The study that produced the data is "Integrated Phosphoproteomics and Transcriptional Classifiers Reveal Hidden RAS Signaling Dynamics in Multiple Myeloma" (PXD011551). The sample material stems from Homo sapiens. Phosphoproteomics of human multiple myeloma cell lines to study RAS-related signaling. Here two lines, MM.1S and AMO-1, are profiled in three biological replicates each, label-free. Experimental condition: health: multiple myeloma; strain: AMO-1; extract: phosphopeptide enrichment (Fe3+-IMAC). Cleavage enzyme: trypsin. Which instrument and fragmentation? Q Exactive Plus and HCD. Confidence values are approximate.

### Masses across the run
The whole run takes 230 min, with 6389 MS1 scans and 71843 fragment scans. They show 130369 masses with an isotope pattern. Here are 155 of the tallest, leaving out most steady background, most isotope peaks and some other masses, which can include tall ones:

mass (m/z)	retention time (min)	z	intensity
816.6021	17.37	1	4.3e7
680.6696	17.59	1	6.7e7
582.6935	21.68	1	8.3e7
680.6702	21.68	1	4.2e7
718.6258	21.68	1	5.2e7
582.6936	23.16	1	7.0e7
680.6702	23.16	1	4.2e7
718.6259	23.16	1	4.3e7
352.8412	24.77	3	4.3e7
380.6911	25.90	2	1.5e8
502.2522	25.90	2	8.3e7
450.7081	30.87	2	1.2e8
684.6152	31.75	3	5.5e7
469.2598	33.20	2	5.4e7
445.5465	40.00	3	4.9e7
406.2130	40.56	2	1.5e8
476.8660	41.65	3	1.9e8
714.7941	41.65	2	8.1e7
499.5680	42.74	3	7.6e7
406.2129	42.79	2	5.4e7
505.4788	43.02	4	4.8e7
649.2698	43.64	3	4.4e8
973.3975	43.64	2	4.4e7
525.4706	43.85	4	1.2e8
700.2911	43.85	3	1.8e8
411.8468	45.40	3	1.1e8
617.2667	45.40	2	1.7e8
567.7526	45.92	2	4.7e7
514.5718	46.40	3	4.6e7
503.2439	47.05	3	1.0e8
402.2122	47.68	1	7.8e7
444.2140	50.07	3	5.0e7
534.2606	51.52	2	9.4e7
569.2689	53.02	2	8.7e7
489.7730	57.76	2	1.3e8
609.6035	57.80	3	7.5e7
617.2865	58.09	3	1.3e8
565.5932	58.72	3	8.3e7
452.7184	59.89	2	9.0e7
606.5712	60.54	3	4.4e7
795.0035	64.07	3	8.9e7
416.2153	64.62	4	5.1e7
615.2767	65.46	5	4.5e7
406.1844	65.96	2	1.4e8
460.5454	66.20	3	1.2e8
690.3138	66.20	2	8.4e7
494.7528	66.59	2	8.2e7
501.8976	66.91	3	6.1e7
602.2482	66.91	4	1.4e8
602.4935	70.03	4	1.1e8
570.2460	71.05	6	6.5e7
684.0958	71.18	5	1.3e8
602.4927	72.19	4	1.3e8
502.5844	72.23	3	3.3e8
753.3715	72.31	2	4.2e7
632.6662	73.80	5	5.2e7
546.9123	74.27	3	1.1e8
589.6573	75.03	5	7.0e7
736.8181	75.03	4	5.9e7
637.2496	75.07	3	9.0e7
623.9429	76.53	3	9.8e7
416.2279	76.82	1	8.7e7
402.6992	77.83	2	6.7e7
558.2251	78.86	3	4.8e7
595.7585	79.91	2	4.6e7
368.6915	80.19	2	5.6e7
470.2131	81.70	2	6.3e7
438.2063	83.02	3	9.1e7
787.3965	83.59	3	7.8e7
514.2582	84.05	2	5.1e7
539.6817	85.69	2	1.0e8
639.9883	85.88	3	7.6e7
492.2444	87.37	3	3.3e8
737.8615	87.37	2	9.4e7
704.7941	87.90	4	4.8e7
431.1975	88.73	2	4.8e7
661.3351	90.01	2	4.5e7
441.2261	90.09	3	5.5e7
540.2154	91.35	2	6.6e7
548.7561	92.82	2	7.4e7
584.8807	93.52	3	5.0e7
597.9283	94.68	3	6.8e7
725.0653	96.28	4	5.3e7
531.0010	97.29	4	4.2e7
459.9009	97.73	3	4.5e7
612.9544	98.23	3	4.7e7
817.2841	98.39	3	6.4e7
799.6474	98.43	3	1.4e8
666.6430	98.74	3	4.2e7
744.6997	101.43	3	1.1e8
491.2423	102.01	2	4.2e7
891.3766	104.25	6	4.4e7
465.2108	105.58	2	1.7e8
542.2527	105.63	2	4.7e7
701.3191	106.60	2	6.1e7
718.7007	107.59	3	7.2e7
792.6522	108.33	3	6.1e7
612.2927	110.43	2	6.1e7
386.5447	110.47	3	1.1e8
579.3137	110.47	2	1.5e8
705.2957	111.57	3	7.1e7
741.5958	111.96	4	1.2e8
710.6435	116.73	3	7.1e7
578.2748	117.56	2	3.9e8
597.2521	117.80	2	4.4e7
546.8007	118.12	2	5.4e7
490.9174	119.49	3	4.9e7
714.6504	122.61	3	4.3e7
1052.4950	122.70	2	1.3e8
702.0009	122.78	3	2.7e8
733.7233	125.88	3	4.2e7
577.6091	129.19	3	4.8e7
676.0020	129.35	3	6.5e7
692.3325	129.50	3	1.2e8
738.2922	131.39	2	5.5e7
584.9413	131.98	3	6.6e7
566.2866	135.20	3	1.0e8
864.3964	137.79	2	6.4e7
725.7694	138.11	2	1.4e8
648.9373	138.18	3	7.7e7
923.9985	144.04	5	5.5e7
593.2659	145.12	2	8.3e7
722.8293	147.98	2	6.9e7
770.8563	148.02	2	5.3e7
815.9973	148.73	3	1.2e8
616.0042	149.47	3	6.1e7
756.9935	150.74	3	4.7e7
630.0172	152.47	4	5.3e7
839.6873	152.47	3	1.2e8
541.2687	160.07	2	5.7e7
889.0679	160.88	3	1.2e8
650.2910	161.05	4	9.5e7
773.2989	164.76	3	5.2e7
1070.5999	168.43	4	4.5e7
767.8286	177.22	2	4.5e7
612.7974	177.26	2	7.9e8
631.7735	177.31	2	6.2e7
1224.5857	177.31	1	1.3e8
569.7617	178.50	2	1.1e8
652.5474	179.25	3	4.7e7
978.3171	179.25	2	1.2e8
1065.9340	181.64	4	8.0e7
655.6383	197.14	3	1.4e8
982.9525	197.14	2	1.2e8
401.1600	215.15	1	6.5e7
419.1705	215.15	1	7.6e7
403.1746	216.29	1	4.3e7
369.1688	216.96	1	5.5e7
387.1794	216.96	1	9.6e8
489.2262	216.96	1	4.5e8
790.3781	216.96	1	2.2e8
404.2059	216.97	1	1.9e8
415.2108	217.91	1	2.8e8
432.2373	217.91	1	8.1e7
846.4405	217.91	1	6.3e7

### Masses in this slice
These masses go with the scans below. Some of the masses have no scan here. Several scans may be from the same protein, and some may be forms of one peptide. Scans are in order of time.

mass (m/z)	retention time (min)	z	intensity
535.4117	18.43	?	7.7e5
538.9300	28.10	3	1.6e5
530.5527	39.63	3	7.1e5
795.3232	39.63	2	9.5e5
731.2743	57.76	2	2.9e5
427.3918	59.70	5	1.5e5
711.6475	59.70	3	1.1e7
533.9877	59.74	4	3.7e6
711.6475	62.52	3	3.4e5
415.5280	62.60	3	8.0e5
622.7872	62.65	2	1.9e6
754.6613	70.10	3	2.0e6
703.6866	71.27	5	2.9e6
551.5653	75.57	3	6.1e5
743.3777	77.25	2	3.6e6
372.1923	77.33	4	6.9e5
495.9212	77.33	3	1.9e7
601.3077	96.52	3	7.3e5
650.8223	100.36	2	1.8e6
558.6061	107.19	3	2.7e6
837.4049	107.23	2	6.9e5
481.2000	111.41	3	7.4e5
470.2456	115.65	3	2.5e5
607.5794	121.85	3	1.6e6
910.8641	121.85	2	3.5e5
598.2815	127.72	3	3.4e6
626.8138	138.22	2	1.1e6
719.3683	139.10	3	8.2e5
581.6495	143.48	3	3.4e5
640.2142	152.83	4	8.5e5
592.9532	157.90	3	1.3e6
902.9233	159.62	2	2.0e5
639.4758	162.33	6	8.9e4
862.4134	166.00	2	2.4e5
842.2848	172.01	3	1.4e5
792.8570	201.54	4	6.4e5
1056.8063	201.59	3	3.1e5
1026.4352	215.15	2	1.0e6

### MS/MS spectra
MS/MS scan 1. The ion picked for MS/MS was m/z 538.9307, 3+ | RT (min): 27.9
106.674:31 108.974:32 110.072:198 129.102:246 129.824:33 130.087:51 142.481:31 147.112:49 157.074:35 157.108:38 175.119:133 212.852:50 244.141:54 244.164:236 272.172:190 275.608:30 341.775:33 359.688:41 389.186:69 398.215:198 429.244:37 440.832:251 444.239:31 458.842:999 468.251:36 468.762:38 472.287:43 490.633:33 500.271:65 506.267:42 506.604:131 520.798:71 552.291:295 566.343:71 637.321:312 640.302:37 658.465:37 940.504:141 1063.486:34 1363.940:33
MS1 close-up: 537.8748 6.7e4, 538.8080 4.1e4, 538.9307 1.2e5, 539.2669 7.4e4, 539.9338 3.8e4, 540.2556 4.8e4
Possible peptides:
1) RSPGPGPSQSPRS(ph)PK	75%
2) RSPGPGPSQS(ph)PRSPK	10%
3) RSPGPGPS(ph)QSPRSPK	5%
The peaks do not settle the modification site.
Fragment matches under the best match: 129.102 -> y1-H2O | 130.087 -> y1-NH3 | 147.112 -> y1 | 244.141 -> b2 | 244.164 -> y2 | 359.688 -> b8-H2O²⁺ | 398.215 -> b4 | 506.267 -> p-H3PO4³⁺ | 552.291 -> b6 | 566.343 -> y5-H3PO4 | 637.321 -> b13-H3PO4²⁺ | 1063.486 -> y9

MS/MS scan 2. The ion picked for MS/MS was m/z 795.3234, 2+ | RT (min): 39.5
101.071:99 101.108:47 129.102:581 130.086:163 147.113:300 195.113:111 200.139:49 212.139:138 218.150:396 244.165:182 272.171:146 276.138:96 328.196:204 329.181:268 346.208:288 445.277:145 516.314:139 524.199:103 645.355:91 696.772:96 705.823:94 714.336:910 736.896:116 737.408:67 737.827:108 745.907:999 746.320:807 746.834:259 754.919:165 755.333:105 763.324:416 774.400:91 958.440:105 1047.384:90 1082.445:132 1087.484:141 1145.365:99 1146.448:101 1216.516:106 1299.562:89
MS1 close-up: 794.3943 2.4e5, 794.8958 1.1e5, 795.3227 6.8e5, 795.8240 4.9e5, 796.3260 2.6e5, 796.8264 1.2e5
Possible peptides:
1) KM(ox)EES(ph)DEEAVQAK	99%
Fragment matches: 101.071 -> immonium Q | 101.108 -> a1 | 129.102 -> y1-H2O | 130.086 -> y1-NH3 | 147.113 -> y1 | 200.139 -> y2-H2O | 212.139 -> b2-CH4SO | 218.150 -> y2 | 276.138 -> b2 | 328.196 -> y3-H2O | 329.181 -> y3-NH3 | 346.208 -> y3 | 445.277 -> y4 | 516.314 -> y5 | 524.199 -> b9-H3PO4²⁺ | 645.355 -> y6 | 763.324 -> p-CH4SO²⁺ | 774.400 -> y7 | 958.440 -> y9-H3PO4 | 1047.384 -> b9-H3PO4 | 1087.484 -> y10-H3PO4 | 1145.365 -> b9

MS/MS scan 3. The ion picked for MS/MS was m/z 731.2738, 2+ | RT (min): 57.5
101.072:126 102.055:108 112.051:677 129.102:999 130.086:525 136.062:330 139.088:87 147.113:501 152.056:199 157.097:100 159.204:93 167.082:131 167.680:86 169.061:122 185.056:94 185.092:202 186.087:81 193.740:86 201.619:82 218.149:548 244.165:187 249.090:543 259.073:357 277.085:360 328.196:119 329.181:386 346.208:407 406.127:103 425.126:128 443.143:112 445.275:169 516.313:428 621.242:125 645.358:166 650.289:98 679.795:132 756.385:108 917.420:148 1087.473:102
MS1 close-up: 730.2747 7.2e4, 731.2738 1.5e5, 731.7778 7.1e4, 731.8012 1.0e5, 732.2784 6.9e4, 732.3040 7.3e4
Against scan 2, this peptide measures about 128.10 Da lighter. Recurring here: that scan's y1, y2, y3, y4, y5 and y6.
Possible peptides:
1) M(ox)EES(ph)DEEAVQAK	99%
Fragment matches: 101.072 -> immonium Q | 102.055 -> immonium E | 129.102 -> y1-H2O | 130.086 -> y1-NH3 | 147.113 -> y1 | 218.149 -> y2 | 249.090 -> a2 | 259.073 -> b2-H2O | 277.085 -> b2 | 328.196 -> y3-H2O | 329.181 -> y3-NH3 | 346.208 -> y3 | 406.127 -> b3 | 445.275 -> y4 | 516.313 -> y5 | 645.358 -> y6 | 756.385 -> y7-H2O

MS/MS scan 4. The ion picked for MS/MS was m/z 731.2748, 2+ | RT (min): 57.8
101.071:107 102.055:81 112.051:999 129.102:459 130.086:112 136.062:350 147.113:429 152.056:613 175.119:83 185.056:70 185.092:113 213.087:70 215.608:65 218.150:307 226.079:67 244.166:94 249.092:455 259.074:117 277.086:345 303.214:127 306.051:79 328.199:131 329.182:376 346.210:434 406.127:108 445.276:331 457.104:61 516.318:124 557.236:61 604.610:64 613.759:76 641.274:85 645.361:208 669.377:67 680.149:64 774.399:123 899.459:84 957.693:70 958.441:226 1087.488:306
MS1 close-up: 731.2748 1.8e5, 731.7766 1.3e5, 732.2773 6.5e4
Same precursor as scan 3 and at about the same time. The peaks in common include that scan's b2, b3, y1, y2, y3, y4, y5 and y6.
Possible peptides:
1) M(ox)EES(ph)DEEAVQAK	99%
Fragment matches: 101.071 -> immonium Q | 102.055 -> immonium E | 129.102 -> y1-H2O | 130.086 -> y1-NH3 | 147.113 -> y1 | 213.087 -> b2-CH4SO | 218.150 -> y2 | 249.092 -> a2 | 259.074 -> b2-H2O | 277.086 -> b2 | 328.199 -> y3-H2O | 329.182 -> y3-NH3 | 346.210 -> y3 | 406.127 -> b3 | 445.276 -> y4 | 516.318 -> y5 | 645.361 -> y6 | 774.399 -> y7 | 958.441 -> y9-H3PO4 | 1087.488 -> y10-H3PO4

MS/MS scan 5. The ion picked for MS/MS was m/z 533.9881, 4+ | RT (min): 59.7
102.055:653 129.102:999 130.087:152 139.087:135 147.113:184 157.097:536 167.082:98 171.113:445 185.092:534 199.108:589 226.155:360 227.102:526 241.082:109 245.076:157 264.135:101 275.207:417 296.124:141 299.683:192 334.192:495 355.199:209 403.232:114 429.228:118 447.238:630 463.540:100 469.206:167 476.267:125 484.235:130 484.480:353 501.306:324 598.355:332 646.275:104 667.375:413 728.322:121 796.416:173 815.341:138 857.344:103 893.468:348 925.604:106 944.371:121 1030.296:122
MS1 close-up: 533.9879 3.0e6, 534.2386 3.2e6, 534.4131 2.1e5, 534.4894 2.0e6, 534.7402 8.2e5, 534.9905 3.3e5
Possible peptides:
1) TPSPKEEDEEPES(ph)PPEKK	90%
Fragment matches: 102.055 -> immonium E | 129.102 -> y1-H2O | 130.087 -> y1-NH3 | 147.113 -> y1 | 157.097 -> int(PS-CO) | 167.082 -> int(PS-H2O) | 171.113 -> a2 | 185.092 -> int(PS) | 199.108 -> b2 | 226.155 -> int(PK) | 227.102 -> int(EP) | 245.076 -> int(ED) | 275.207 -> y2 | 299.683 -> y5²⁺ | 334.192 -> y6-H3PO4²⁺ | 355.199 -> int(PKE) | 447.238 -> y8-H3PO4²⁺ | 501.306 -> y4 | 598.355 -> y5 | 667.375 -> y6-H3PO4 | 796.416 -> y7-H3PO4 | 893.468 -> y8-H3PO4

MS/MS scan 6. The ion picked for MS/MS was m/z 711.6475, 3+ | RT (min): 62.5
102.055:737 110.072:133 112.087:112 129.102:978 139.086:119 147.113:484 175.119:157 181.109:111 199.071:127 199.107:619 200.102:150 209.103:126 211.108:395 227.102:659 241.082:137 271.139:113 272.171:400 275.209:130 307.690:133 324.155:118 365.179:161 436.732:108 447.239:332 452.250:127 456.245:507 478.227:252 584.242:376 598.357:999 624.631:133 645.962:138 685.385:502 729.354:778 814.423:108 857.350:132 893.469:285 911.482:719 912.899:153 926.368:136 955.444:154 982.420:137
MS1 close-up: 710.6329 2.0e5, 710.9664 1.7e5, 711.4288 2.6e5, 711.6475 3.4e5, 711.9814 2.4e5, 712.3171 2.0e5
Same neutral mass as scan 5, in a different charge state, but 3 min later. A modification may sit on another residue here, which would move the fragments between the two sites. Recurring here: that scan's b2, y1, y2 and y5.
Possible peptides:
1) TPS(ph)PKEEDEEPESPPEKK	85%
Fragment matches: 102.055 -> immonium E | 129.102 -> y1-H2O | 147.113 -> y1 | 199.107 -> b2 | 275.209 -> y2 | 324.155 -> int(PPE) | 365.179 -> b4-H3PO4 | 447.239 -> y8-H2O²⁺ | 452.250 -> int(PPEK) | 456.245 -> y8²⁺ | 598.357 -> y5 | 685.385 -> y6 | 814.423 -> y7 | 893.469 -> y8-H2O | 911.482 -> y8

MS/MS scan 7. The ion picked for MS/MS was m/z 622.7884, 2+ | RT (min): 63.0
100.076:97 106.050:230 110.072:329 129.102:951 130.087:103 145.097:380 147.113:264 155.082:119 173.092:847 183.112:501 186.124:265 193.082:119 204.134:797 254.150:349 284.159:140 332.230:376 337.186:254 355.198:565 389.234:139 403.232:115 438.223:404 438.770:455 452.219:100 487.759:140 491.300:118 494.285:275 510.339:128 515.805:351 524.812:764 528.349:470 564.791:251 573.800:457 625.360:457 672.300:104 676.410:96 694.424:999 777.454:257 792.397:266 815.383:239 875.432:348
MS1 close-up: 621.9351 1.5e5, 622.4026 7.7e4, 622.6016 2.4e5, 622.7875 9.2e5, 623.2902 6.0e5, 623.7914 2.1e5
Possible peptides:
1) ATVT(ph)PS(ph)PVKGK	99%
Fragment matches: 129.102 -> y1-H2O | 130.087 -> y1-NH3 | 145.097 -> a2 | 147.113 -> y1 | 155.082 -> b2-H2O | 173.092 -> b2 | 186.124 -> y2-H2O | 204.134 -> y2 | 254.150 -> b3-H2O | 332.230 -> y3 | 355.198 -> b4-H3PO4 | 438.223 -> y8-H3PO4²⁺ | 487.759 -> y9-H3PO4²⁺ | 528.349 -> y5 | 573.800 -> p-H3PO4²⁺ | 694.424 -> y7-H3PO4 | 792.397 -> y7 | 875.432 -> y8-H3PO4

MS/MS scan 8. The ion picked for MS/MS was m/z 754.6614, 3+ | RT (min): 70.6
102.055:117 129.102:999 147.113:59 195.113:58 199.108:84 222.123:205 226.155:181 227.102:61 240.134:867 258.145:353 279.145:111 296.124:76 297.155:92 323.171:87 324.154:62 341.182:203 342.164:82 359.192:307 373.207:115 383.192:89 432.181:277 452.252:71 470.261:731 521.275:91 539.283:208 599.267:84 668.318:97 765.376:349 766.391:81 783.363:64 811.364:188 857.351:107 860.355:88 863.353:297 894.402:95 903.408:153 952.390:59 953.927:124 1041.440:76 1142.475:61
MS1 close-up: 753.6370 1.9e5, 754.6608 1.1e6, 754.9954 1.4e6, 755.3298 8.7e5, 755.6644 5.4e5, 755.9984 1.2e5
Possible peptides:
1) EKTPSPKEEDEEPES(ph)PPEK	99%
Fragment matches: 102.055 -> a1 | 129.102 -> y1-H2O | 147.113 -> y1 | 195.113 -> int(PP) | 199.108 -> int(TP) | 226.155 -> int(PK) | 227.102 -> int(EP) | 240.134 -> b2-H2O | 258.145 -> b2 | 324.154 -> int(PPE) | 341.182 -> b3-H2O | 342.164 -> b3-NH3 | 359.192 -> b3 | 373.207 -> y3 | 383.192 -> y7-H3PO4²⁺ | 432.181 -> y7²⁺ | 452.252 -> y4-H2O | 470.261 -> y4 | 539.283 -> y5-H3PO4 | 599.267 -> int(PKEED) | 668.318 -> y6-H3PO4 | 765.376 -> y7-H3PO4 | 811.364 -> y14-H3PO4²⁺ | 860.355 -> y14²⁺ | 863.353 -> y7 | 903.408 -> y16-H3PO4²⁺ | 952.390 -> y16²⁺ | 953.927 -> y17-H3PO4²⁺

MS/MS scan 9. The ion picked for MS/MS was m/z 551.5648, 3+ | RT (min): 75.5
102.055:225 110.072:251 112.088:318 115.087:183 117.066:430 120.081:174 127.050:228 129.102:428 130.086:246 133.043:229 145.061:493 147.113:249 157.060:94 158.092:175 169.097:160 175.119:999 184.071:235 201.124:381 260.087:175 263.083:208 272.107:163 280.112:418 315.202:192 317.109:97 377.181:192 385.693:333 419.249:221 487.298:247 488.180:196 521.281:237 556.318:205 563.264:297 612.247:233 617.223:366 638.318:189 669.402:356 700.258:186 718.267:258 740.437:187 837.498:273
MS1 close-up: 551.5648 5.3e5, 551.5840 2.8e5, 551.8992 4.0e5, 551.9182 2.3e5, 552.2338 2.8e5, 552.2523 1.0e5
Possible peptides:
1) GSGDISSDSIDHS(ph)PAK	75%
2) GSGDIS(ph)SDSIDHSPAK	5%
The peaks do not settle the modification site.
Fragment matches under the best match: 110.072 -> immonium H | 117.066 -> a2 | 127.050 -> b2-H2O | 129.102 -> y1-H2O | 130.086 -> y1-NH3 | 145.061 -> b2 | 147.113 -> y1 | 184.071 -> b3-H2O | 201.124 -> y2-NH3 | 260.087 -> int(SGD) | 315.202 -> y3 | 317.109 -> b4 | 521.281 -> y5-H3PO4 | 563.264 -> y11-H3PO4²⁺ | 612.247 -> y11²⁺ | 718.267 -> b14²⁺

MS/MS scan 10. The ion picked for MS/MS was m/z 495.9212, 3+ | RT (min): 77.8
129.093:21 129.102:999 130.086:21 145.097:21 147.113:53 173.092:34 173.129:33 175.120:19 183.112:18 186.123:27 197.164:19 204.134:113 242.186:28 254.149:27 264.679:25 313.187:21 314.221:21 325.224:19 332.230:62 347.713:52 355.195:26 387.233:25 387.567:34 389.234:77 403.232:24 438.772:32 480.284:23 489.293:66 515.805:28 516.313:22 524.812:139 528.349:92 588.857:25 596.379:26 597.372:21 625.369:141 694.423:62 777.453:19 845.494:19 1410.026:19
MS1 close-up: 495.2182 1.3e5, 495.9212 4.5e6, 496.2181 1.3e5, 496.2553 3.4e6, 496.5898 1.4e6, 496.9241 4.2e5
Compared with scan 7, the neutral mass is about 241.18 Da heavier. The peaks in common include that scan's y1, y2, y3 and y5.
Possible peptides:
1) LKATVT(ph)PS(ph)PVKGK	85%
2) LKAT(ph)VTPS(ph)PVKGK	15%
The peaks do not settle the modification site.
Fragment matches under the best match: 129.102 -> y1-H2O | 130.086 -> y1-NH3 | 147.113 -> y1 | 186.123 -> y2-H2O | 204.134 -> y2 | 242.186 -> b2 | 264.679 -> y5²⁺ | 314.221 -> y3-H2O | 325.224 -> int(PVK) | 332.230 -> y3 | 347.713 -> y7-H3PO4²⁺ | 528.349 -> y5 | 596.379 -> b6-H3PO4 | 597.372 -> y6-H3PO4 | 694.423 -> y7-H3PO4

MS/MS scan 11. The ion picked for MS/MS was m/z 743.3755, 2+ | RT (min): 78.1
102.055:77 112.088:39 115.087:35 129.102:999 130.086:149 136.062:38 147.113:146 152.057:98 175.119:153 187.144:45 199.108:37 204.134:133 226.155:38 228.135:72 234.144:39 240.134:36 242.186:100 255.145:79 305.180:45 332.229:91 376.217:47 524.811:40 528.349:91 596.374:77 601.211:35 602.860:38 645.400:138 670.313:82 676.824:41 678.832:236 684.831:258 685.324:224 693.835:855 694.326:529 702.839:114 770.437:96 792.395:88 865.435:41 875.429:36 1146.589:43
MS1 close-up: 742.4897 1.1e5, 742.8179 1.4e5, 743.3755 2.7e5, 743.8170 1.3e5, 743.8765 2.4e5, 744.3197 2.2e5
Same neutral mass as scan 10, at another charge and at about the same time. Shared peaks include scan 10's b2, y1, y2, y3 and y5.
Possible peptides:
1) LKATVT(ph)PS(ph)PVKGK	80%
2) LKAT(ph)VTPS(ph)PVKGK	15%
The peaks do not settle the modification site.
Fragment matches under the best match: 129.102 -> y1-H2O | 130.086 -> y1-NH3 | 147.113 -> y1 | 204.134 -> y2 | 242.186 -> b2 | 332.229 -> y3 | 528.349 -> y5 | 596.374 -> b6-H3PO4 | 792.395 -> y7 | 875.429 -> y8-H3PO4 | 1146.589 -> y11-H3PO4

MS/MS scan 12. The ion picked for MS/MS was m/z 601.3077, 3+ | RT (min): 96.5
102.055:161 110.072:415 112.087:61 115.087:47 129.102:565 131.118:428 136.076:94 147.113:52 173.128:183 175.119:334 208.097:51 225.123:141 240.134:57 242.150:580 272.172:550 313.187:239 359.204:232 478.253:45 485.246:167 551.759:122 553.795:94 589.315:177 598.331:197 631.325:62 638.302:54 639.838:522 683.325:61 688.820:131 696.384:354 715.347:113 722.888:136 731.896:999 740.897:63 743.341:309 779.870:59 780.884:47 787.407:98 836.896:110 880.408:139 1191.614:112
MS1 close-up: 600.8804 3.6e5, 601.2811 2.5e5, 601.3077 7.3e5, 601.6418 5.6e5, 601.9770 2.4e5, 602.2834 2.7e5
Possible peptides:
1) LQAITASSANLRHS(ph)PR	50%
2) LQAITAS(ph)SANLRHSPR	35%
3) LQAITASS(ph)ANLRHSPR	15%
The peaks do not settle the modification site.
Fragment matches under the best match: 110.072 -> immonium H | 112.087 -> immonium R-NH3 | 175.119 -> y1 | 225.123 -> b2-NH3 | 242.150 -> b2 | 272.172 -> y2 | 313.187 -> b3 | 478.253 -> y4-H3PO4 | 553.795 -> y10-H3PO4²⁺ | 589.315 -> y11-H3PO4²⁺ | 638.302 -> y11²⁺ | 639.838 -> y12-H3PO4²⁺ | 688.820 -> y12²⁺ | 696.384 -> y13-H3PO4²⁺ | 731.896 -> y14-H3PO4²⁺ | 780.884 -> y14²⁺

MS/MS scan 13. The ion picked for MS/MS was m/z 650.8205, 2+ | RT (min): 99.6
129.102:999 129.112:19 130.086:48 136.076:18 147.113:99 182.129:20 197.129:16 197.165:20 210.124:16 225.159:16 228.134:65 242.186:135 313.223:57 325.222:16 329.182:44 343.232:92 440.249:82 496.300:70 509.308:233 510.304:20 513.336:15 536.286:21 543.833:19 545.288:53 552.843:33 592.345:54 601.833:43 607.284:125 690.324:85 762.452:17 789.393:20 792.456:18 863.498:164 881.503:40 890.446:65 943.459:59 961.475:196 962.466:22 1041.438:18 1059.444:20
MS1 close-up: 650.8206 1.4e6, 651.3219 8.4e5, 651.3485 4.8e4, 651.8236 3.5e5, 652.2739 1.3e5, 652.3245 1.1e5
Relative to scan 10, this peptide measures about 185.12 Da lighter. Recurring here: that scan's b2 and y1. Moved by the same mass: scan 10's y5 to 343.232 (y3 here).
Possible peptides:
1) LKATVT(ph)PS(ph)PVK	99%
Fragment matches: 129.102 -> y1-H2O | 130.086 -> y1-NH3 | 147.113 -> y1 | 197.129 -> int(PV) | 225.159 -> b2-NH3 | 242.186 -> b2 | 313.223 -> b3 | 325.222 -> y3-H2O | 343.232 -> y3 | 509.308 -> y5-H3PO4 | 513.336 -> b5 | 545.288 -> y10-H3PO4²⁺ | 601.833 -> p-H3PO4²⁺ | 607.284 -> y5 | 690.324 -> y6-H3PO4 | 789.393 -> y7-H3PO4 | 890.446 -> y8-H3PO4 | 961.475 -> y9-H3PO4 | 1041.438 -> y9-H2O | 1059.444 -> y9

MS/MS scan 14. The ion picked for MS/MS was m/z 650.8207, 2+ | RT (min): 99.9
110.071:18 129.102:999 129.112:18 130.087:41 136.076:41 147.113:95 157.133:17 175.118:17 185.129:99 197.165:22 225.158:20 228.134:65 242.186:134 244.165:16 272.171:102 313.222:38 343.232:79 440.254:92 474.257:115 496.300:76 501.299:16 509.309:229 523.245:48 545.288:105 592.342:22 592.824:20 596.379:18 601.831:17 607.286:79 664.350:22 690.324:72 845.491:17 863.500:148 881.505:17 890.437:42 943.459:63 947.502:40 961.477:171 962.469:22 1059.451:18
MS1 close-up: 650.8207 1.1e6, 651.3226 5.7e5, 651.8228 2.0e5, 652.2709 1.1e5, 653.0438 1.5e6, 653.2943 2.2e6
The same precursor as scan 13 and at about the same time. The peaks in common include scan 13's b2, b3, y1, y3, y5 and y9.
Possible peptides:
1) LKATVT(ph)PS(ph)PVK	90%
2) LKAT(ph)VTPS(ph)PVK	5%
The peaks do not settle the modification site.
Fragment matches under the best match: 129.102 -> y1-H2O | 130.087 -> y1-NH3 | 147.113 -> y1 | 225.158 -> b2-NH3 | 242.186 -> b2 | 313.222 -> b3 | 343.232 -> y3 | 509.309 -> y5-H3PO4 | 545.288 -> y10-H3PO4²⁺ | 596.379 -> b6-H3PO4 | 601.831 -> p-H3PO4²⁺ | 607.286 -> y5 | 690.324 -> y6-H3PO4 | 890.437 -> y8-H3PO4 | 961.477 -> y9-H3PO4 | 1059.451 -> y9

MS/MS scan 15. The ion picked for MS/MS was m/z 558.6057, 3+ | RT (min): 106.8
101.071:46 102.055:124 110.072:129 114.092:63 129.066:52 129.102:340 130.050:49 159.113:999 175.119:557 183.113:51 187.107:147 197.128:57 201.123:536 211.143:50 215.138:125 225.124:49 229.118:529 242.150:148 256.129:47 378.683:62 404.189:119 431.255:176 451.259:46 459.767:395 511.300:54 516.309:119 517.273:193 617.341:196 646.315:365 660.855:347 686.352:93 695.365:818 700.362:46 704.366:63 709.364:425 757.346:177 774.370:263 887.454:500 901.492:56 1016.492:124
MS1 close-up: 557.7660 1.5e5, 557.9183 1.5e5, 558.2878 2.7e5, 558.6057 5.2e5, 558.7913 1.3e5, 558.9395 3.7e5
Possible peptides:
1) SVS(ph)SDSLGPPRPAPAR	95%
Fragment matches: 159.113 -> a2 | 175.119 -> y1 | 183.113 -> int(SL-H2O) | 187.107 -> b2 | 201.123 -> int(SL) | 256.129 -> b3-H3PO4 | 431.255 -> y8²⁺ | 451.259 -> y9-NH3²⁺ | 459.767 -> y9²⁺ | 511.300 -> y5 | 516.309 -> y10²⁺ | 617.341 -> y12²⁺ | 660.855 -> y13²⁺ | 695.365 -> y14-H3PO4²⁺ | 901.492 -> y9-NH3
Further peaks fit a co-eluting peptide: VELQELNDR/2 at m/z 558.29, with 229.118 -> b2 | 404.189 -> y3 | 517.273 -> y4 | 646.315 -> y5 | 774.370 -> y6 | 887.454 -> y7

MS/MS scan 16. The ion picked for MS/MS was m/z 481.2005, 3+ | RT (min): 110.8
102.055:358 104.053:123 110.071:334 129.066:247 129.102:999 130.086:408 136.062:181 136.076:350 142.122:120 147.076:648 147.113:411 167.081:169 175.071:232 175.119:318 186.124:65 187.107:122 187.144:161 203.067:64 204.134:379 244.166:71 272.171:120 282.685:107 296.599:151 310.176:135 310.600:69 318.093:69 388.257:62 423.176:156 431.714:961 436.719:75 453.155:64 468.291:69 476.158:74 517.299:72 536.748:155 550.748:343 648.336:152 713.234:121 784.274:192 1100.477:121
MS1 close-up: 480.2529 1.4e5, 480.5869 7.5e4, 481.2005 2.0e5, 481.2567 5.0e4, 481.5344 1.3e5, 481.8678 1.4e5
Possible peptides:
1) SSPS(ph)MSHMEALGK	90%
2) SSPSMS(ph)HMEALGK	5%
The peaks do not settle the modification site.
Fragment matches under the best match: 102.055 -> immonium E | 104.053 -> immonium M | 110.071 -> immonium H | 129.102 -> y1-H2O | 130.086 -> y1-NH3 | 147.076 -> a2 | 147.113 -> y1 | 175.071 -> b2 | 186.124 -> y2-H2O | 187.107 -> y2-NH3 | 204.134 -> y2 | 388.257 -> y4 | 423.176 -> y11³⁺ | 436.719 -> y8²⁺ | 517.299 -> y5 | 536.748 -> y10-H3PO4²⁺ | 648.336 -> y6

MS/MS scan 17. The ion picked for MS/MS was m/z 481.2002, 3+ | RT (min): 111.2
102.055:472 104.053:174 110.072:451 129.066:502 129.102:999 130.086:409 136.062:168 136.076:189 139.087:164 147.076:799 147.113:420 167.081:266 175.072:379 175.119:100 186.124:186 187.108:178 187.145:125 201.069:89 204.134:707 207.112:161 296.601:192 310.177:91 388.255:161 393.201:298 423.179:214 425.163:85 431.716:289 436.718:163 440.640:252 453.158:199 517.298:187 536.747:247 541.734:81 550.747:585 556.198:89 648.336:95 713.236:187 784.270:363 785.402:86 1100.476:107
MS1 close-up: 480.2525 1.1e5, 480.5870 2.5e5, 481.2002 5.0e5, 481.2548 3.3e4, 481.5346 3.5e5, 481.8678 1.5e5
The same precursor as scan 16 and at about the same time. The peaks in common include that scan's b2, y1, y2, y4, y5, y6, y8²⁺ and y11³⁺.
Possible peptides:
1) SSPS(ph)MSHMEALGK	90%
2) SS(ph)PSMSHMEALGK	5%
The peaks do not settle the modification site.
Fragment matches under the best match: 102.055 -> immonium E | 104.053 -> immonium M | 110.072 -> immonium H | 129.102 -> y1-H2O | 130.086 -> y1-NH3 | 147.076 -> a2 | 147.113 -> y1 | 175.072 -> b2 | 186.124 -> y2-H2O | 187.108 -> y2-NH3 | 204.134 -> y2 | 388.255 -> y4 | 393.201 -> y7²⁺ | 423.179 -> y11³⁺ | 436.718 -> y8²⁺ | 517.298 -> y5 | 536.747 -> y10-H3PO4²⁺ | 648.336 -> y6 | 785.402 -> y7

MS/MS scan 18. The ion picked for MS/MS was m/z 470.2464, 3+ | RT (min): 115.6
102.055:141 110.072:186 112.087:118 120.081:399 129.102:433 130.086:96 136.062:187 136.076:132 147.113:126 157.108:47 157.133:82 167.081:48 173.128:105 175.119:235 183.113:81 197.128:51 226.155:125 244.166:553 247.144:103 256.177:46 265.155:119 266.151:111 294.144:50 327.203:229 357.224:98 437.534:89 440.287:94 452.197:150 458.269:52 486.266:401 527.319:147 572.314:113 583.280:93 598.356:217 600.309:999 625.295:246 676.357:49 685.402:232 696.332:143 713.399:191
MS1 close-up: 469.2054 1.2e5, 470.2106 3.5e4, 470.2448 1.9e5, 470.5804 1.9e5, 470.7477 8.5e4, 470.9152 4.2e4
Possible peptides:
1) RVTENLASLT(ph)PK	98%
Fragment matches: 102.055 -> immonium E | 112.087 -> immonium R-NH3 | 120.081 -> b2-NH3²⁺ | 129.102 -> y1-H2O | 130.086 -> y1-NH3 | 147.113 -> y1 | 226.155 -> y2-H2O | 244.166 -> y2 | 256.177 -> b2 | 327.203 -> y3-H3PO4 | 357.224 -> b3 | 440.287 -> y4-H3PO4 | 458.269 -> a4 | 486.266 -> b4 | 527.319 -> y5-H3PO4 | 572.314 -> a5 | 583.280 -> b10²⁺ | 598.356 -> y6-H3PO4 | 600.309 -> b5 | 625.295 -> y5 | 685.402 -> a6 | 696.332 -> y6 | 713.399 -> b6

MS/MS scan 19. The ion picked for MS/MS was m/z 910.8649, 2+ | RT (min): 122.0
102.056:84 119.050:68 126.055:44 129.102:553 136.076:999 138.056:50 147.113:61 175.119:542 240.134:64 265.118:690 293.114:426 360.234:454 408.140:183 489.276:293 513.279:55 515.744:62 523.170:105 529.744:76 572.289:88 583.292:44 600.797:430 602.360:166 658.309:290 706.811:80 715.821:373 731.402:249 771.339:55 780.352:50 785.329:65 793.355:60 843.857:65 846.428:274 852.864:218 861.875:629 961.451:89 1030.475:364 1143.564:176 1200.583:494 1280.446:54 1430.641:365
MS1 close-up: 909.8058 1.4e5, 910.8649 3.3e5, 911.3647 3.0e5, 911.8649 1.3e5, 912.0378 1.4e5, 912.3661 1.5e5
Possible peptides:
1) YEDDGIS(ph)DDEIEGKR	99%
Fragment matches: 102.056 -> immonium E | 136.076 -> immonium Y | 175.119 -> y1 | 265.118 -> a2 | 293.114 -> b2 | 360.234 -> y3 | 408.140 -> b3 | 489.276 -> y4 | 515.744 -> y9-H3PO4²⁺ | 523.170 -> b4 | 572.289 -> y10-H3PO4²⁺ | 600.797 -> y11-H3PO4²⁺ | 602.360 -> y5 | 658.309 -> y12-H3PO4²⁺ | 715.821 -> y13-H3PO4²⁺ | 731.402 -> y6 | 780.352 -> y14-H3PO4²⁺ | 846.428 -> y7 | 861.875 -> p-H3PO4²⁺ | 961.451 -> y8 | 1030.475 -> y9-H3PO4 | 1143.564 -> y10-H3PO4 | 1200.583 -> y11-H3PO4 | 1430.641 -> y13-H3PO4

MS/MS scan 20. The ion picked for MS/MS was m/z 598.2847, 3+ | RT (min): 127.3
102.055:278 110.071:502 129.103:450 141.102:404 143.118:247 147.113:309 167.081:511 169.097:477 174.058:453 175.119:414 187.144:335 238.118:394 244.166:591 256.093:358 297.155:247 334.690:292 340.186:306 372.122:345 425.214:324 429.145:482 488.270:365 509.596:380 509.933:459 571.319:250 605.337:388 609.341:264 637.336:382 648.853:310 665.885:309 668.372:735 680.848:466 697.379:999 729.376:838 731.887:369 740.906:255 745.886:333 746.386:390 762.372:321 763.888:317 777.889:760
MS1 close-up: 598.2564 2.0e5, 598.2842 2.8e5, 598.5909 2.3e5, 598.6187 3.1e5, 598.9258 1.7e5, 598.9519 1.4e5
Possible peptides:
1) APS(ph)PSGLM(ox)SPSRLPGSR	90%
Fragment matches: 141.102 -> a2 | 169.097 -> b2 | 175.119 -> y1 | 238.118 -> b3-H3PO4 | 334.690 -> y6-NH3²⁺ | 605.337 -> y12-CH4SO²⁺ | 637.336 -> y12²⁺ | 648.853 -> y13-CH4SO²⁺ | 668.372 -> y6-NH3 | 680.848 -> y13²⁺ | 697.379 -> y14-CH4SO²⁺ | 729.376 -> y14²⁺ | 763.888 -> y15-H3PO4²⁺

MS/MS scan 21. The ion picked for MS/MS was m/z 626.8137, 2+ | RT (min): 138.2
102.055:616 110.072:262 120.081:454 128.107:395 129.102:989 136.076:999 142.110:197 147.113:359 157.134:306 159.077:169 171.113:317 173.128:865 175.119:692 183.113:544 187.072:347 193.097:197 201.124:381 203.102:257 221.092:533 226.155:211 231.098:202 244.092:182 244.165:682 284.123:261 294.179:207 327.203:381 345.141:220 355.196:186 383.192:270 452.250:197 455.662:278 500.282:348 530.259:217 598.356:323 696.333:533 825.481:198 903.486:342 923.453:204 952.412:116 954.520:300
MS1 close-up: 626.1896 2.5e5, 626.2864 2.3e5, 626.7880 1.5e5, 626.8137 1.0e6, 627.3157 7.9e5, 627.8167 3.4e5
Relative to scan 18, the neutral mass is about 156.10 Da lighter. The peaks in common include scan 18's y1, y2 and y6. Shifted by that mass: scan 18's b3 to 201.124 (b2 here).
Possible peptides:
1) VTENLASLT(ph)PK	95%
Fragment matches: 102.055 -> immonium E | 129.102 -> y1-H2O | 147.113 -> y1 | 173.128 -> a2 | 183.113 -> b2-H2O | 201.124 -> b2 | 226.155 -> y2-H2O | 244.165 -> y2 | 327.203 -> y3-H3PO4 | 345.141 -> int(TEN) | 598.356 -> y6-H3PO4 | 696.333 -> y6 | 825.481 -> y8-H3PO4 | 923.453 -> y8 | 954.520 -> y9-H3PO4

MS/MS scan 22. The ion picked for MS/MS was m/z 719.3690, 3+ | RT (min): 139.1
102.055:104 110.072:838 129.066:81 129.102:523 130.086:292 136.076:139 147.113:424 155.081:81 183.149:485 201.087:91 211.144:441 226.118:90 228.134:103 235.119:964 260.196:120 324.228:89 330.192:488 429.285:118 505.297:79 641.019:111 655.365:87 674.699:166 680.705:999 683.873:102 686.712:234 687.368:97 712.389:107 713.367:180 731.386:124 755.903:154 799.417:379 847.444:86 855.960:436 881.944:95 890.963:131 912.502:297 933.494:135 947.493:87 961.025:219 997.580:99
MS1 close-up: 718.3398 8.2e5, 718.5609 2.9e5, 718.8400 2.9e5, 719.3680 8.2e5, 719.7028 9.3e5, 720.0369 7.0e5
Possible peptides:
1) HPLLSSGGPQSPLRGS(ph)TGSLK	55%
2) HPLLSSGGPQS(ph)PLRGSTGSLK	35%
The peaks do not settle the modification site.
Fragment matches under the best match: 110.072 -> immonium H | 129.102 -> y1-H2O | 130.086 -> y1-NH3 | 147.113 -> y1 | 155.081 -> int(GP) | 183.149 -> int(PL-CO) | 211.144 -> int(PL) | 226.118 -> int(PQ) | 235.119 -> b2 | 260.196 -> y2 | 324.228 -> int(PLL) | 330.192 -> b3-H2O | 505.297 -> y5 | 655.365 -> y13-H3PO4²⁺ | 683.873 -> y14-H3PO4²⁺ | 686.712 -> p-H3PO4³⁺ | 712.389 -> y15-H3PO4²⁺ | 713.367 -> p-H2O³⁺ | 731.386 -> b8-H2O | 755.903 -> y16-H3PO4²⁺ | 799.417 -> y17-H3PO4²⁺ | 855.960 -> y18-H3PO4²⁺ | 912.502 -> y19-H3PO4²⁺ | 961.025 -> y20-H3PO4²⁺ | 997.580 -> y10-H3PO4

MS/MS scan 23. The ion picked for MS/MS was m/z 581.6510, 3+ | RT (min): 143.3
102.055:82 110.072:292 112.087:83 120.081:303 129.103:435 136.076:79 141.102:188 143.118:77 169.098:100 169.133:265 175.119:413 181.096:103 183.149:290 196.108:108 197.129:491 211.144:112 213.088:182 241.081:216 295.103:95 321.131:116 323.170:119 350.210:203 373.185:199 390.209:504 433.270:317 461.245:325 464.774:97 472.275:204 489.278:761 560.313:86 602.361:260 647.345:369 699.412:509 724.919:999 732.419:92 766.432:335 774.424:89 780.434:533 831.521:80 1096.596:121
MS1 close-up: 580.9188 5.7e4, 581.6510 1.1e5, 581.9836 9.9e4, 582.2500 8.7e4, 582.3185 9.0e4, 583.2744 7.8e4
Possible peptides:
1) LT(ph)PVRPAAASPIVSGAR	99%
Fragment matches: 112.087 -> immonium R-NH3 | 141.102 -> int(PA-CO) | 169.098 -> int(PA) | 175.119 -> y1 | 183.149 -> int(PI-CO) | 197.129 -> b2-H3PO4 | 211.144 -> int(PI) | 295.103 -> b2 | 350.210 -> y7²⁺ | 373.185 -> y4-NH3 | 390.209 -> y4 | 489.278 -> y5 | 602.361 -> y6 | 699.412 -> y7 | 724.919 -> y15²⁺ | 766.432 -> y16-H3PO4²⁺ | 1096.596 -> y12

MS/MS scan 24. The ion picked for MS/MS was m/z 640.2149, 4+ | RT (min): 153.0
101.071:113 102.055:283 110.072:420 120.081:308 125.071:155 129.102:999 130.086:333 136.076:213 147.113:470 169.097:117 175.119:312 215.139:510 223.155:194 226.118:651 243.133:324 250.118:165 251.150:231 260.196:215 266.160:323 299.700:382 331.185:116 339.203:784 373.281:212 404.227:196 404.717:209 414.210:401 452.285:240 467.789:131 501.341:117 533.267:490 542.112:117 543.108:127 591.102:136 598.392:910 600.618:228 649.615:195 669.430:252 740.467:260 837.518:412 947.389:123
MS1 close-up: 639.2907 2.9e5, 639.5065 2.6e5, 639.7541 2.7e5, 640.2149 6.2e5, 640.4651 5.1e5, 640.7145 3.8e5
Possible peptides: no confident match

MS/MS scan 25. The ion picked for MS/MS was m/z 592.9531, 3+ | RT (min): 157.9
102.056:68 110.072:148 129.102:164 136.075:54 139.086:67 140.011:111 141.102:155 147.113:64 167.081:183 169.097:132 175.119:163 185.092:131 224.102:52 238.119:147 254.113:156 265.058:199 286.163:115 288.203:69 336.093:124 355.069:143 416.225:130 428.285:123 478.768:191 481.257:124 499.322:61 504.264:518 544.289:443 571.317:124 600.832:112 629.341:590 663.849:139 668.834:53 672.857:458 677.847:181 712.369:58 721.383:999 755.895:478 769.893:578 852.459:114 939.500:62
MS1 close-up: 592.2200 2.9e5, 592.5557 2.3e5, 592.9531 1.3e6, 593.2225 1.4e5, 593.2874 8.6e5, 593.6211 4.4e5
Compared with scan 20, the neutral mass is about 15.99 Da lighter. The peaks in common include that scan's b2 and y1. Shifted by that mass, divided by the ion's charge: that scan's y12²⁺ to 629.341, y13²⁺ to 672.857, y14²⁺ to 721.383.
Possible peptides:
1) APS(ph)PSGLMSPSRLPGSR	99%
Fragment matches: 141.102 -> a2 | 167.081 -> int(PS-H2O) | 169.097 -> b2 | 175.119 -> y1 | 185.092 -> int(PS) | 238.119 -> b3-H3PO4 | 265.058 -> int(PS(ph)) | 336.093 -> b3 | 416.225 -> y4 | 478.768 -> y9²⁺ | 481.257 -> y14³⁺ | 544.289 -> y10²⁺ | 600.832 -> y11²⁺ | 629.341 -> y12²⁺ | 663.849 -> y13-H2O²⁺ | 672.857 -> y13²⁺ | 721.383 -> y14²⁺ | 755.895 -> y15-H3PO4²⁺ | 939.500 -> y9-NH3

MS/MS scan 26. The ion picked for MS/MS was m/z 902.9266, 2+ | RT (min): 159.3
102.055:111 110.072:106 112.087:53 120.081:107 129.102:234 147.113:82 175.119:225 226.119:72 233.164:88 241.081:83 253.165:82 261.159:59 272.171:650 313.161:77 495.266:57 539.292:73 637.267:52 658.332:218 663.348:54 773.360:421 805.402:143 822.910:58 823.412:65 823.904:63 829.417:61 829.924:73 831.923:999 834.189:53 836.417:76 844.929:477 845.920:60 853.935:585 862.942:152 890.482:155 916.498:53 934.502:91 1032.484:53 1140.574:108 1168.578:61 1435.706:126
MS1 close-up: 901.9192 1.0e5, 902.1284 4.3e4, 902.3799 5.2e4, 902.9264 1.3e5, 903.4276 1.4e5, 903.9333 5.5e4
Possible peptides:
1) LRLC(cam)DDGPQLPTS(ph)PR	90%
Fragment matches: 112.087 -> immonium R-NH3 | 175.119 -> y1 | 226.119 -> int(PQ) | 253.165 -> b2-NH3 | 272.171 -> y2 | 539.292 -> y5-H3PO4 | 637.267 -> y5 | 658.332 -> b5 | 773.360 -> b6 | 853.935 -> p-H3PO4²⁺ | 934.502 -> y9-H3PO4 | 1032.484 -> y9 | 1140.574 -> a10 | 1168.578 -> b10 | 1435.706 -> b13-H3PO4

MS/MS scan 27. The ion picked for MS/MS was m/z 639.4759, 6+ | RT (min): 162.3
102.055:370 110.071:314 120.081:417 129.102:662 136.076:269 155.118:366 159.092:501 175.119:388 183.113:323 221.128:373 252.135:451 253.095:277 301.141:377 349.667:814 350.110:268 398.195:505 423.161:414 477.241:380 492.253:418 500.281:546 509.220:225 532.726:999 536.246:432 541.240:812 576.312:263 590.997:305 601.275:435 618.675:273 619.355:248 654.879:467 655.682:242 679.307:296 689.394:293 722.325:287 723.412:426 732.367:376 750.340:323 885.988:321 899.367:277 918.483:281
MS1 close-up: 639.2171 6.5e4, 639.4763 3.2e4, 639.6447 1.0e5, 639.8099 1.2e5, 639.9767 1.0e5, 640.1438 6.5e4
Possible peptides:
1) MSREPPPPYVT(ph)PATFET(ph)PEVHAGTGVVGNKPRPR	30%
2) MSREPPPPY(ph)VT(ph)PATFETPEVHAGTGVVGNKPRPR	10%
3) MSREPPPPYVT(ph)PAT(ph)FETPEVHAGTGVVGNKPRPR	10%
4) MSREPPPPY(ph)VTPATFET(ph)PEVHAGTGVVGNKPRPR	5%
The peaks do not settle the modification site.
Fragment matches under the best match: 102.055 -> immonium E | 110.071 -> immonium H | 120.081 -> immonium F | 136.076 -> immonium Y | 175.119 -> y1 | 301.141 -> b5²⁺ | 349.667 -> b6²⁺ | 350.110 -> int(T(ph)PA) | 398.195 -> b7²⁺ | 590.997 -> y17³⁺ | 601.275 -> b5 | 619.355 -> y12²⁺ | 654.879 -> y13²⁺ | 723.412 -> y14²⁺ | 885.988 -> y17²⁺

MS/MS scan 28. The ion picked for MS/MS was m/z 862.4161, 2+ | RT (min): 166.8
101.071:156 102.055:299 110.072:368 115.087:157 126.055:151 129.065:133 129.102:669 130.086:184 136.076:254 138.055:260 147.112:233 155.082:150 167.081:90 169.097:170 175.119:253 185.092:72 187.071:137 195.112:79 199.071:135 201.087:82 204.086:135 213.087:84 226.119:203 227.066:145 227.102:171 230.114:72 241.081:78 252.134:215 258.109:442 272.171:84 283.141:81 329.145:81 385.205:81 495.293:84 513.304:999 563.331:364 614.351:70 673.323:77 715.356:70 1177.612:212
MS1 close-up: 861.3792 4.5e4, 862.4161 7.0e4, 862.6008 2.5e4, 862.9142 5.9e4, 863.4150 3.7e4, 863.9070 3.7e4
Possible peptides:
1) ADAASSLT(ph)VDVTPPTAK	50%
2) ADAASS(ph)LTVDVTPPTAK	25%
3) ADAAS(ph)SLTVDVTPPTAK	10%
The peaks do not settle the modification site.
Fragment matches under the best match: 129.102 -> y1-H2O | 130.086 -> y1-NH3 | 147.112 -> y1 | 187.071 -> b2 | 230.114 -> a3 | 258.109 -> b3 | 329.145 -> b4 | 495.293 -> y5-H2O | 513.304 -> y5 | 614.351 -> y6

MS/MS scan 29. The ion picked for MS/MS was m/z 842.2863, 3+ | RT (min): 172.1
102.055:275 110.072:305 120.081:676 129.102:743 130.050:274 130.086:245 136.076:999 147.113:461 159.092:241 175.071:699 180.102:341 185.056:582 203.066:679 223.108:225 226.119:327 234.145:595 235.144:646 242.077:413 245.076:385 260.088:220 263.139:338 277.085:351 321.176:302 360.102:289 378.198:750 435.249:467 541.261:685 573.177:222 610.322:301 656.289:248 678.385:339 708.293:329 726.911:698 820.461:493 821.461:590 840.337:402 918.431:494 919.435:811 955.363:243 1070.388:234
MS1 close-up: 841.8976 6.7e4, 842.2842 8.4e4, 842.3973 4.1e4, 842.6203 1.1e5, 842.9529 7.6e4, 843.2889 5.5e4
Possible peptides:
1) DSGSDEDFLM(ox)EDDDDS(ph)DYGSSK	99%
Fragment matches: 102.055 -> immonium E | 120.081 -> immonium F | 129.102 -> y1-H2O | 130.086 -> y1-NH3 | 136.076 -> immonium Y | 147.113 -> y1 | 175.071 -> a2 | 185.056 -> b2-H2O | 203.066 -> b2 | 234.145 -> y2 | 242.077 -> b3-H2O | 245.076 -> int(DE) | 260.088 -> b3 | 277.085 -> int(M(ox)E) | 321.176 -> y3 | 360.102 -> int(DED) | 378.198 -> y4 | 541.261 -> y5 | 573.177 -> b6-H2O | 656.289 -> y6 | 840.337 -> y8-H3PO4 | 955.363 -> y9-H3PO4 | 1070.388 -> y10-H3PO4

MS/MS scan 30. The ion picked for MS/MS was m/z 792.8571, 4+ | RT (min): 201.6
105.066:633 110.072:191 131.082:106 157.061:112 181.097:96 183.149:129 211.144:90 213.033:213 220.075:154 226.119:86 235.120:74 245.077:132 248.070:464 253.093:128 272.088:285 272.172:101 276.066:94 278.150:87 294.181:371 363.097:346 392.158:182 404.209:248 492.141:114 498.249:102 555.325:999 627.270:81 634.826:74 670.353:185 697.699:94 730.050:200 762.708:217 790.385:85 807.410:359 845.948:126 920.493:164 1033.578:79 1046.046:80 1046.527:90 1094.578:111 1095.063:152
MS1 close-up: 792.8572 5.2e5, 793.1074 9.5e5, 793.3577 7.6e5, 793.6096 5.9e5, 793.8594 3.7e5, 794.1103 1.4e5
Possible peptides:
1) SC(cam)DEPLT(ph)PPPHS(ph)PTSMLQLIHDPVSPR	95%
Fragment matches: 110.072 -> immonium H | 183.149 -> int(PL-CO) | 211.144 -> int(PL) | 220.075 -> a2 | 235.120 -> int(PH) | 245.077 -> int(DE) | 248.070 -> b2 | 253.093 -> int(HD) | 272.172 -> y2 | 276.066 -> int(C(cam)D) | 363.097 -> b3 | 392.158 -> int(PLT(ph)) | 404.209 -> y7²⁺ | 492.141 -> b4 | 555.325 -> y5 | 670.353 -> y6 | 762.708 -> y20³⁺ | 790.385 -> y7-NH3 | 807.410 -> y7 | 845.948 -> y15²⁺ | 920.493 -> y8 | 1033.578 -> y9 | 1046.046 -> y19-H3PO4²⁺ | 1094.578 -> y20-H3PO4²⁺

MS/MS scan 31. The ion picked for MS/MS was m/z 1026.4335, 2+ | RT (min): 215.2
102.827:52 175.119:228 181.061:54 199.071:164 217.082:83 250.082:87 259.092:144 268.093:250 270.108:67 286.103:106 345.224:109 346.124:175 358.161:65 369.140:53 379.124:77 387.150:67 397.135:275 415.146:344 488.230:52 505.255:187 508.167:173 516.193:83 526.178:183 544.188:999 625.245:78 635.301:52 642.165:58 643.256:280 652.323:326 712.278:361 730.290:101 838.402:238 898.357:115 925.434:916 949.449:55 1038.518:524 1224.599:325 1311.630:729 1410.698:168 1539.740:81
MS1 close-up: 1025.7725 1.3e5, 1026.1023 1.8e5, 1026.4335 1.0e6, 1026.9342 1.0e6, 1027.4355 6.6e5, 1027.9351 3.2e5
Possible peptides:
1) (ac)-SSS(ph)EEVSWISWFC(cam)GLR	65%
2) (ac)-SS(ph)SEEVSWISWFC(cam)GLR	15%
3) (ac)-S(ph)SSEEVSWISWFC(cam)GLR	15%
The peaks do not settle the modification site.
Fragment matches under the best match: 175.119 -> y1 | 199.071 -> b2-H2O | 217.082 -> b2 | 259.092 -> int(EE) | 286.103 -> b3-H3PO4 | 345.224 -> y3 | 358.161 -> int(EEV) | 415.146 -> b4-H3PO4 | 488.230 -> y4-NH3 | 505.255 -> y4 | 544.188 -> b5-H3PO4 | 635.301 -> y5-NH3 | 642.165 -> b5 | 643.256 -> b6-H3PO4 | 652.323 -> y5 | 730.290 -> b7-H3PO4 | 838.402 -> y6 | 925.434 -> y7 | 1038.518 -> y8 | 1224.599 -> y9 | 1311.630 -> y10 | 1410.698 -> y11 | 1539.740 -> y12

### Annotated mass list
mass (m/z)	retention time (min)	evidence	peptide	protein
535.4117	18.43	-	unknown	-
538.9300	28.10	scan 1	RSPGPGPSQSPRS(ph)PK (site uncertain)	CAMSAP3
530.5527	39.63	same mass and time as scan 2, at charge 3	KM(ox)EES(ph)DEEAVQAK	KDM2A
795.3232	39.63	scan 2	KM(ox)EES(ph)DEEAVQAK	KDM2A
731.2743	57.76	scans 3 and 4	M(ox)EES(ph)DEEAVQAK	KDM2A
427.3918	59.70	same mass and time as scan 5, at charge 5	TPSPKEEDEEPES(ph)PPEKK	NUCKS1
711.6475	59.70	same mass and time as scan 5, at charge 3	TPSPKEEDEEPES(ph)PPEKK	NUCKS1
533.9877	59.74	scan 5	TPSPKEEDEEPES(ph)PPEKK	NUCKS1
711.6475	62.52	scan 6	TPS(ph)PKEEDEEPESPPEKK	NUCKS1
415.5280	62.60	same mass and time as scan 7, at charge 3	ATVT(ph)PS(ph)PVKGK	NUCKS1
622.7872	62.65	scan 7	ATVT(ph)PS(ph)PVKGK	NUCKS1
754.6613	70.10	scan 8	EKTPSPKEEDEEPES(ph)PPEK	NUCKS1
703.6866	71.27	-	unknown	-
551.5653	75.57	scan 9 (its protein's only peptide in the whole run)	GSGDISSDSIDHS(ph)PAK (uncertain)	SUV39H2, if the peptide is right (rests on one peptide)
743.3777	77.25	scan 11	LKATVT(ph)PS(ph)PVKGK (site uncertain)	NUCKS1
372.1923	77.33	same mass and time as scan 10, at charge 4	LKATVT(ph)PS(ph)PVKGK (site uncertain)	NUCKS1
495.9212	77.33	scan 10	LKATVT(ph)PS(ph)PVKGK (site uncertain)	NUCKS1
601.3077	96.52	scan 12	LQAITASSANLRHS(ph)PR (site uncertain)	KDM2A
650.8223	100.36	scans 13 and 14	LKATVT(ph)PS(ph)PVK	NUCKS1
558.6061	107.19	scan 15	SVS(ph)SDSLGPPRPAPAR	CAMSAP3
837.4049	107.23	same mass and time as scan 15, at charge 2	SVS(ph)SDSLGPPRPAPAR	CAMSAP3
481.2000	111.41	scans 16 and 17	SSPS(ph)MSHMEALGK (site uncertain)	CAMSAP3
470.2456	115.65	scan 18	RVTENLASLT(ph)PK	ESS2
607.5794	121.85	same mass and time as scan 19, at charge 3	YEDDGIS(ph)DDEIEGKR	KDM2A
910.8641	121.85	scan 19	YEDDGIS(ph)DDEIEGKR	KDM2A
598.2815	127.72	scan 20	APS(ph)PSGLM(ox)SPSRLPGSR	CAMSAP3
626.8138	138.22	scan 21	VTENLASLT(ph)PK	ESS2
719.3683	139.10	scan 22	HPLLSSGGPQSPLRGS(ph)TGSLK (site uncertain)	CAMSAP3
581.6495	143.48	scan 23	LT(ph)PVRPAAASPIVSGAR	KDM2A
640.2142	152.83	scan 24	unknown	-
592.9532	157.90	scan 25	APS(ph)PSGLMSPSRLPGSR	CAMSAP3
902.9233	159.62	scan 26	LRLC(cam)DDGPQLPTS(ph)PR	SORBS3
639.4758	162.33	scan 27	MSREPPPPYVT(ph)PATFET(ph)PEVHAGTGVVGNKPRPR (only a guess)	ESS2, if the peptide is right
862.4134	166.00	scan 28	ADAASSLT(ph)VDVTPPTAK (site uncertain)	GORASP2
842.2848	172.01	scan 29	DSGSDEDFLM(ox)EDDDDS(ph)DYGSSK	NUCKS1
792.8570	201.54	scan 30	SC(cam)DEPLT(ph)PPPHS(ph)PTSMLQLIHDPVSPR	KDM2A
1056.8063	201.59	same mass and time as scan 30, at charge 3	SC(cam)DEPLT(ph)PPPHS(ph)PTSMLQLIHDPVSPR	KDM2A
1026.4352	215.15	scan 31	(ac)-SSS(ph)EEVSWISWFC(cam)GLR (site uncertain)	CSNK2B

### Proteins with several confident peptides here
- Scans 1, 15, 16, 17, 20, 22 and 25: 5 peptides of Calmodulin-regulated spectrin-associated protein 3 (CAMSAP3, Q9P1Y5). These scans cover residues 358-391, 429-444, 768-782 and 1072-1088 of its 1249 residues.
- Scans 2, 3, 4, 12, 19, 23 and 30: 6 peptides of Lysine-specific demethylase 2A (KDM2A, Q9Y2K7). These scans cover residues 22-36, 549-565, 688-700, 707-733 and 819-834 of its 1162 residues.
- Scans 5, 6, 7, 8, 10, 11, 13, 14 and 29: 6 peptides of Nuclear ubiquitous casein and cyclin-dependent kinase substrate 1 (NUCKS1, Q9H1E3). These scans cover residues 129-150, 174-186 and 200-219 of its 243 residues.
- Scans 18 and 21: 2 peptides of Splicing factor ESS-2 homolog (ESS2, Q96DF8). These scans cover residues 377-388 of its 476 residues. Scan 27 may belong here too.